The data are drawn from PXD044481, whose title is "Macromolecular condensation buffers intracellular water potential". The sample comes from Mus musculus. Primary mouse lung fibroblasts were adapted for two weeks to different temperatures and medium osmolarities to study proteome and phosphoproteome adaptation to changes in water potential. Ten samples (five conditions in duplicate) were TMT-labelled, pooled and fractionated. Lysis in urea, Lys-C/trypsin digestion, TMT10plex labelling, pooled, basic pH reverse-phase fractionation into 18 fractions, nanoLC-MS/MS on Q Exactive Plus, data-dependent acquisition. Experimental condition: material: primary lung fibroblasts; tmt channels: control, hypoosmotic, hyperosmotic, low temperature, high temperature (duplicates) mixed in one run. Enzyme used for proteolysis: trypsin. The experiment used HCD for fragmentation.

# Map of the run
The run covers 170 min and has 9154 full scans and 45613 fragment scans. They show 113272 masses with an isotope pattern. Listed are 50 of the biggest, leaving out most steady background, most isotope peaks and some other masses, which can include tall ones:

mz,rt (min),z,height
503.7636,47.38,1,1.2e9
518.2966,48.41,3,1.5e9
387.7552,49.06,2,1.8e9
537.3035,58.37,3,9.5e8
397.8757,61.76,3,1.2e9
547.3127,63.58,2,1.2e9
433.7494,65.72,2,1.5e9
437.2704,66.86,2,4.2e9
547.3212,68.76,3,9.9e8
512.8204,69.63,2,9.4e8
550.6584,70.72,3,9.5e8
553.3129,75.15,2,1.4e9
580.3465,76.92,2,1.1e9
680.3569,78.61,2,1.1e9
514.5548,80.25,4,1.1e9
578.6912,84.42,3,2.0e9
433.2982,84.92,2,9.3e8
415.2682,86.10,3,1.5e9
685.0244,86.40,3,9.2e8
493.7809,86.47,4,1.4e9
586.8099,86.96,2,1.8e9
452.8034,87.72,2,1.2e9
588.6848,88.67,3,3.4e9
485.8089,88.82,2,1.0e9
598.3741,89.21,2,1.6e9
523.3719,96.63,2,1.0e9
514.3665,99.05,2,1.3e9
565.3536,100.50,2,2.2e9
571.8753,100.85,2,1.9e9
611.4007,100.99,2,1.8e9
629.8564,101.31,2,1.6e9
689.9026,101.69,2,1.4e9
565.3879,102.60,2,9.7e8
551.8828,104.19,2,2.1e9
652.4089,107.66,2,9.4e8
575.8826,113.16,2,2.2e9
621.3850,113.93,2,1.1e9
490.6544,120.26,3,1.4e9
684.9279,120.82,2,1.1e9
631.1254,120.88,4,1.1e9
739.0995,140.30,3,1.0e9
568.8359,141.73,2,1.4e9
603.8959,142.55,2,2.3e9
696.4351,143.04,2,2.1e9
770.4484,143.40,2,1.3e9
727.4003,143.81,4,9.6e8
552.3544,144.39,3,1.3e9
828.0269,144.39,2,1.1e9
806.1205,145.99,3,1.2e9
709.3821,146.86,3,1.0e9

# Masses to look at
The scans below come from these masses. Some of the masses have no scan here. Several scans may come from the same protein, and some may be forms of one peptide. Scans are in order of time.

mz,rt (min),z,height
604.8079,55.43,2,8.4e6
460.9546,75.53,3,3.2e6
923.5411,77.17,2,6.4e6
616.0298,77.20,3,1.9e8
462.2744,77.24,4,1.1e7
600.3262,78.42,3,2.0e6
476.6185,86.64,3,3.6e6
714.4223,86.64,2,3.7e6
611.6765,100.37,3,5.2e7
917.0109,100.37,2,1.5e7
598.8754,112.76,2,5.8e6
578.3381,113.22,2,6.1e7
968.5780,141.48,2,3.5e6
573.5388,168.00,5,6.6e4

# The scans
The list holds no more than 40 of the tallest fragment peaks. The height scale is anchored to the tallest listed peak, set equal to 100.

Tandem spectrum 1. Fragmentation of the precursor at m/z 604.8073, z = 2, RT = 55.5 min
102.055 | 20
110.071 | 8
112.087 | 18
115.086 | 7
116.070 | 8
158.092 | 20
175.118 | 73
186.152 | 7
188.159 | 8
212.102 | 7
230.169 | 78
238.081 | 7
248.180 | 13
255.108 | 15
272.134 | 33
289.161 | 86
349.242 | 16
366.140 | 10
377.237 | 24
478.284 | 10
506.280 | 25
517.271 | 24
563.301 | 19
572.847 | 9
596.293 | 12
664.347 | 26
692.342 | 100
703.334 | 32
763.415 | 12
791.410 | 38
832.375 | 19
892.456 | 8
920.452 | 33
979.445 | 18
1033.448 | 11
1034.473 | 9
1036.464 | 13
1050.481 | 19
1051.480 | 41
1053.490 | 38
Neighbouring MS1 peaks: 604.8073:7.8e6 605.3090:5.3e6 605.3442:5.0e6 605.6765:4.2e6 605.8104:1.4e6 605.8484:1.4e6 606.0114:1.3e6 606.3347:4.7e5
Fragment matches: 175.118: y1; 289.161: y2; 517.271: y4; 703.334: y6; 832.375: y7; 377.237: b1; 506.280: b2; 563.301: b3; 692.342: b4; 791.410: b5; 920.452: b6; 158.092: y1-NH3; 272.134: y2-NH3; 349.242: a1; 478.284: a2; 664.347: a4; 763.415: a5; 892.456: a6; 596.293: precursor-NH3(2+); 102.055: immonium E; 112.087: immonium R-NH3; 230.169: tag ion
Best match: (+229.16)-FEGEVENR [0.99]
Protein: A-kinase anchoring protein 17A (Akap17a, A0AAA9WW07)

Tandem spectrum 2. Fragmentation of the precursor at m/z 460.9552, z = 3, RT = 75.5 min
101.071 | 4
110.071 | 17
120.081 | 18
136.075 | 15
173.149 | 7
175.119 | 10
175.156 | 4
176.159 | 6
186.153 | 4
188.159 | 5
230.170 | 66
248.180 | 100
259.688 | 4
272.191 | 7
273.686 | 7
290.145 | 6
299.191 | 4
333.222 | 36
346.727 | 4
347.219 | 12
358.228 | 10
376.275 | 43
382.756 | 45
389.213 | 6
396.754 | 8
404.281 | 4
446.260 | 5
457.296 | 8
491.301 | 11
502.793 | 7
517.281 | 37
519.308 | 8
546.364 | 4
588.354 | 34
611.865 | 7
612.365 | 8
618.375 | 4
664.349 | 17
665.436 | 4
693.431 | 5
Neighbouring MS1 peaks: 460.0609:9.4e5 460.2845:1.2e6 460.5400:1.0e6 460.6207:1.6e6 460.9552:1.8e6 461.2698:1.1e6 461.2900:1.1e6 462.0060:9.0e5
Fragment matches: none made
Best match: no peptide assigned

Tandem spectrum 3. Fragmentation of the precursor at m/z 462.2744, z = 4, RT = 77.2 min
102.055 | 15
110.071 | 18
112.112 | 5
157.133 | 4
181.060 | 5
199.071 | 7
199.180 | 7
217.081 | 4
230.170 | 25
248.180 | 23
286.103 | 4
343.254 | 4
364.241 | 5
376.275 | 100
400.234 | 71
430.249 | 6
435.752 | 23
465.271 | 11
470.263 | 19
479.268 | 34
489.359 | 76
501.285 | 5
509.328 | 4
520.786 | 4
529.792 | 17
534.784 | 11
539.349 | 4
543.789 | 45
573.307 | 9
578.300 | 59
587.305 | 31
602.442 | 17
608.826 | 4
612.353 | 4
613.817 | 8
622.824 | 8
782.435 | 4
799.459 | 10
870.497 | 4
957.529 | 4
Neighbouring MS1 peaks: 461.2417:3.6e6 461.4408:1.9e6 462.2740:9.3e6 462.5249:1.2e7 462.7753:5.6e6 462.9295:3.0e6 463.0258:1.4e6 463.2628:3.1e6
Fragment matches: 376.275: y1; 489.359: y2; 602.442: y3; 799.459: b6; 400.234: b6(2+); 870.497: b7; 435.752: b7(2+); 957.529: b8; 479.268: b8(2+); 543.789: b9(2+); 587.305: b10(2+); 622.824: b11(2+); 539.349: b3-NH3; 782.435: b6-NH3; 470.263: b8-H2O(2+); 534.784: b9-H2O(2+); 578.300: b10-H2O(2+); 613.817: b11-H2O(2+); 199.071: int SE-H2O; 217.081: int SE; 102.055: immonium E; 230.170: tag ion
Best match: (+229.16)-RAVAGDASESALLK(+229.16) [0.99]
Protein: Sodium/potassium-transporting ATPase subunit alpha-1 (Atp1a1, Q8VDN2)

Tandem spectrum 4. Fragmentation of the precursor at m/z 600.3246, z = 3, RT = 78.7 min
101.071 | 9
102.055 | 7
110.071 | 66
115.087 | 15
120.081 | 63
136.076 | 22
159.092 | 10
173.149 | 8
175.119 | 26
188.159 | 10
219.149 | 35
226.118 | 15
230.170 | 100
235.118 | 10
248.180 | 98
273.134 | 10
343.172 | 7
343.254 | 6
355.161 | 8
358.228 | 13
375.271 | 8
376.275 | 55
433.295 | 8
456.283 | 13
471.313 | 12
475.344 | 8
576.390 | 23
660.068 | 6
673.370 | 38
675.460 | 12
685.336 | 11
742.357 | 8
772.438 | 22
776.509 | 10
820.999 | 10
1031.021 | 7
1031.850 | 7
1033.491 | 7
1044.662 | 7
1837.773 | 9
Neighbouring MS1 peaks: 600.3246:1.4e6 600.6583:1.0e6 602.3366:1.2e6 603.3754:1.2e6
Fragment matches: 175.119: y1; 685.336: y6; 343.172: y6(2+); 742.357: y7; 343.254: b1; 471.313: b2; 673.370: b4; 772.438: b5; 101.071: immonium Q; 230.170: tag ion
Best match: (+229.16)-LQSDVLATGPANNNR [0.99]
Protein: DENN domain-containing protein 5B (Dennd5b, A2RSQ0)

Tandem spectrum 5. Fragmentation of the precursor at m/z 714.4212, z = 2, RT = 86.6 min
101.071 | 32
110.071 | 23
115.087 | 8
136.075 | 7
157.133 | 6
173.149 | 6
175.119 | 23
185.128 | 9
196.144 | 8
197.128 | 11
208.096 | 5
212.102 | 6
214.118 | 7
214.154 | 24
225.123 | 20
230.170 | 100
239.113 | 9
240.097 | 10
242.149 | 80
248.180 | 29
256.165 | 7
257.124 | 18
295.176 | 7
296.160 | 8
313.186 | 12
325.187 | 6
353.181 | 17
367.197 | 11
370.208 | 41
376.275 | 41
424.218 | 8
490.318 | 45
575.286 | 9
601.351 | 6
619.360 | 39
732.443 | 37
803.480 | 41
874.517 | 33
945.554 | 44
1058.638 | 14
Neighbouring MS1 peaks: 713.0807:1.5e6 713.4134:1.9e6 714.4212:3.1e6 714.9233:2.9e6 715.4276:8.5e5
Fragment matches: 376.275: y1; 490.318: y2; 619.360: y3; 732.443: y4; 803.480: y5; 874.517: y6; 945.554: y7; 1058.638: y8; 242.149: b2; 370.208: b3; 601.351: y3-H2O; 225.123: b2-NH3; 353.181: b3-NH3; 214.154: a2; 157.133: int IA-CO; 185.128: int IA; 214.118: int AAA; 256.165: int IAA; 257.124: int QQ; 313.186: int QIA; 101.071: immonium Q; 230.170: tag ion
Best match: LQQIAAALENK(+229.16) [0.99]
Protein: Plexin-B2 (Plxnb2, B2RXS4)

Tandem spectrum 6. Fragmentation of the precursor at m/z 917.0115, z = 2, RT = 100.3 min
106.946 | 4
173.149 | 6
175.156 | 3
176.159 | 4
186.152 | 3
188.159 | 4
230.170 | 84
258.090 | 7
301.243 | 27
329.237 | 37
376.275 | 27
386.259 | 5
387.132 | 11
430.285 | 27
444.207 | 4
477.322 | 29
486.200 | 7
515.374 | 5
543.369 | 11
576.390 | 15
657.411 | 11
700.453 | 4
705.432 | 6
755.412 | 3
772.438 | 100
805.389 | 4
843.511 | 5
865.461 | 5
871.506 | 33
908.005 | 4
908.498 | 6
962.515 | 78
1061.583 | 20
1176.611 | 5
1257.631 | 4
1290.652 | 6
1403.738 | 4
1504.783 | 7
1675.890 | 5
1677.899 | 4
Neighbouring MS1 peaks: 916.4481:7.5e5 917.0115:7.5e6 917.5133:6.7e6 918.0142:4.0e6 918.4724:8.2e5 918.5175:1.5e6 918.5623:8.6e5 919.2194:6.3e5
Fragment matches: 376.275: y1; 477.322: y2; 576.390: y3; 705.432: y4; 865.461: y5; 962.515: y6; 1061.583: y7; 1176.611: y8; 1290.652: y9; 1403.738: y10; 1504.783: y11; 329.237: b1; 430.285: b2; 543.369: b3; 657.411: b4; 772.438: b5; 871.506: b6; 1257.631: b9; 755.412: b5-NH3; 301.243: a1; 515.374: a3; 843.511: a6; 908.005: precursor-H2O(2+); 908.498: precursor-NH3(2+); 258.090: int PC(+57.02); 387.132: int PC(+57.02)E; 444.207: int TLND; 486.200: int VPC(+57.02)E; 230.170: tag ion
Best match: (+229.16)-VTLNDVPC(+57.02)EVTK(+229.16) [0.99]
Protein: Plexin-B2 (Plxnb2, B2RXS4)

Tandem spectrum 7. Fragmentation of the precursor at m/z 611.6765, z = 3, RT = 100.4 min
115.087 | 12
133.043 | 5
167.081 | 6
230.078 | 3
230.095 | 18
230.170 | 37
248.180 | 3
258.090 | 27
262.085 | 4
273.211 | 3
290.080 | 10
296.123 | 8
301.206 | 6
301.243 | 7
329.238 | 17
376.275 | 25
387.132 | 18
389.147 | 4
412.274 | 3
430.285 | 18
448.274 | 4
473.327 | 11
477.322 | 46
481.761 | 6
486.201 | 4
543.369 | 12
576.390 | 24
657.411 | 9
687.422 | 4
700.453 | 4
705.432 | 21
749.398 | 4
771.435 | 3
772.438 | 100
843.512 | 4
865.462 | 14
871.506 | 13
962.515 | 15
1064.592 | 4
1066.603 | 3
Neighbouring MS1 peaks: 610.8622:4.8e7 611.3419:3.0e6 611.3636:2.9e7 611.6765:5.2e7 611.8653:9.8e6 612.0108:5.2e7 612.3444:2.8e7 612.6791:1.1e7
Same neutral mass as scan 6, in a different charge state and at about the same time. The peaks in common include that scan's b5, b6, y1, y2, y3, y4, y5 and y6.
Fragment matches: 376.275: y1; 477.322: y2; 576.390: y3; 705.432: y4; 865.462: y5; 962.515: y6; 481.761: y6(2+); 329.238: b1; 430.285: b2; 543.369: b3; 657.411: b4; 772.438: b5; 871.506: b6; 687.422: y4-H2O; 412.274: b2-H2O; 301.243: a1; 843.512: a6; 230.078: int ND; 230.095: int PC(+57.02)-CO; 258.090: int PC(+57.02); 262.085: int C(+57.02)E-CO; 290.080: int C(+57.02)E; 387.132: int PC(+57.02)E; 389.147: int C(+57.02)EV; 486.201: int VPC(+57.02)E; 133.043: immonium C(cam); 230.170: tag ion
Best match: (+229.16)-VTLNDVPC(+57.02)EVTK(+229.16) [0.99]
Protein: Plexin-B2 (Plxnb2, B2RXS4)

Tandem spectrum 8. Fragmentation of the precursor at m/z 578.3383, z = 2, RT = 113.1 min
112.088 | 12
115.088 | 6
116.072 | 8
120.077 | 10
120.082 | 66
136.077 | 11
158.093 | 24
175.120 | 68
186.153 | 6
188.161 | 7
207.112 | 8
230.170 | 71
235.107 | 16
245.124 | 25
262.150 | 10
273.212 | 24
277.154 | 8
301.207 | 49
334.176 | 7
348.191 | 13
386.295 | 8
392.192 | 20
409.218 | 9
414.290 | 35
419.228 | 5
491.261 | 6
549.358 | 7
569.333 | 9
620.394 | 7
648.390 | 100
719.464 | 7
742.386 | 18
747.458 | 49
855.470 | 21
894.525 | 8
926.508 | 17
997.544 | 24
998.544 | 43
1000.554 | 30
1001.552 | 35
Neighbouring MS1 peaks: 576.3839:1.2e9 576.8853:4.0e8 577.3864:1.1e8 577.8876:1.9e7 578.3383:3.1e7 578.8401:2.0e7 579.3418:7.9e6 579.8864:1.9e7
Fragment matches: 175.120: y1; 262.150: y2; 409.218: y3; 742.386: y6; 855.470: y7; 301.207: b1; 414.290: b2; 648.390: b4; 747.458: b5; 894.525: b6; 158.093: y1-NH3; 245.124: y2-NH3; 392.192: y3-NH3; 491.261: y4-NH3; 273.212: a1; 386.295: a2; 549.358: a3; 620.394: a4; 719.464: a5; 569.333: precursor-H2O(2+); 207.112: int YA-CO; 235.107: int YA; 277.154: int LY; 334.176: int YAV; 348.191: int LYA; 112.088: immonium R-NH3; 120.082: immonium F; 136.077: immonium Y; 230.170: tag ion
Best match: (+229.16)-ALYAVFSR [0.99]
Protein: Plexin-B2 (Plxnb2, B2RXS4)

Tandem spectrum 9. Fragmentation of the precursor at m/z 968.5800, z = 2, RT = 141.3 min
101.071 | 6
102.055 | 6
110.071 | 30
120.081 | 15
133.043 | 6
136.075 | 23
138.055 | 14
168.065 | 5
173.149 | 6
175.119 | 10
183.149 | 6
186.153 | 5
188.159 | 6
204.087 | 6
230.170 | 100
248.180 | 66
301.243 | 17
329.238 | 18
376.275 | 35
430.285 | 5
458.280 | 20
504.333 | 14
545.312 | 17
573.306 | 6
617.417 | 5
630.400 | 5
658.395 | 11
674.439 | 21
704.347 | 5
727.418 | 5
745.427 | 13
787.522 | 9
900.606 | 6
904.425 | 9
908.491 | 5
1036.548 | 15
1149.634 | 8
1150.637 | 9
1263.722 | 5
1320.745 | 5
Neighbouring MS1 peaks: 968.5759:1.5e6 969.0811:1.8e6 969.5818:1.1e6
Fragment matches: 376.275: y1; 504.333: y2; 617.417: y3; 674.439: y4; 787.522: y5; 900.606: y6; 329.238: b1; 458.280: b2; 545.312: b3; 658.395: b4; 745.427: b5; 908.491: b6; 1036.548: b7; 1149.634: b8; 727.418: b5-H2O; 301.243: a1; 430.285: a2; 630.400: a4; 101.071: immonium Q; 102.055: immonium E; 136.075: immonium Y; 230.170: tag ion; 1150.637: b8 M+1
Best match: (+229.16)-VESLSYQLLGLQK(+229.16) [0.99]
Protein: Lamin-B2 (Lmnb2, P21619)

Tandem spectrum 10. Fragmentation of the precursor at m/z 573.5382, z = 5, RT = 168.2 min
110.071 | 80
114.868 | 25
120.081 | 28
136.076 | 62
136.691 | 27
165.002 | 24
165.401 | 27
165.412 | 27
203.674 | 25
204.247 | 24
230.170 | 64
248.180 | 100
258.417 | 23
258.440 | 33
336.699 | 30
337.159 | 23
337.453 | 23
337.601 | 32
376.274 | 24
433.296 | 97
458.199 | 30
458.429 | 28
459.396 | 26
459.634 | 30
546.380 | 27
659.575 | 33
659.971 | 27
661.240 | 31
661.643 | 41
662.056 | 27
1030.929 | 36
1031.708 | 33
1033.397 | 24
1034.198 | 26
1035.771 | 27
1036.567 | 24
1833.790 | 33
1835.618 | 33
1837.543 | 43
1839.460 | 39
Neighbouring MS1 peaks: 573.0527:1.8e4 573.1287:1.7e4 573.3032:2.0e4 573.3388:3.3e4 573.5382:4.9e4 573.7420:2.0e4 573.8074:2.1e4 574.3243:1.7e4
Fragment matches: none made
Best match: none found

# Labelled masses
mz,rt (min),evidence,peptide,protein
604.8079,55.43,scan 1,(+229.16)-FEGEVENR,Akap17a
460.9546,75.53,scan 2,not assigned,-
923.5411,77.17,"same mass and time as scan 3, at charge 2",(+229.16)-RAVAGDASESALLK(+229.16),Atp1a1
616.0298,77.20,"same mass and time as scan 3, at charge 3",(+229.16)-RAVAGDASESALLK(+229.16),Atp1a1
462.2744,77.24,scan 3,(+229.16)-RAVAGDASESALLK(+229.16),Atp1a1
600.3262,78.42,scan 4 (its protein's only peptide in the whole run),(+229.16)-LQSDVLATGPANNNR,Dennd5b (rests on one peptide)
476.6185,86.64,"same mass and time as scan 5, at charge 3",LQQIAAALENK(+229.16),Plxnb2
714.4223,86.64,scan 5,LQQIAAALENK(+229.16),Plxnb2
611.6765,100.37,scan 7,(+229.16)-VTLNDVPC(+57.02)EVTK(+229.16),Plxnb2
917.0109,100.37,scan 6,(+229.16)-VTLNDVPC(+57.02)EVTK(+229.16),Plxnb2
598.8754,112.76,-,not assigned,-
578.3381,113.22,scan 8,(+229.16)-ALYAVFSR,Plxnb2
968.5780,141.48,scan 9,(+229.16)-VESLSYQLLGLQK(+229.16),Lmnb2
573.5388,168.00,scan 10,not assigned,-

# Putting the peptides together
- Scans 5, 6, 7 and 8: 3 peptides of Plexin-B2 (Plxnb2, B2RXS4). These scans cover residues 293-300, 933-944 and 1828-1838 of its 1842 residues.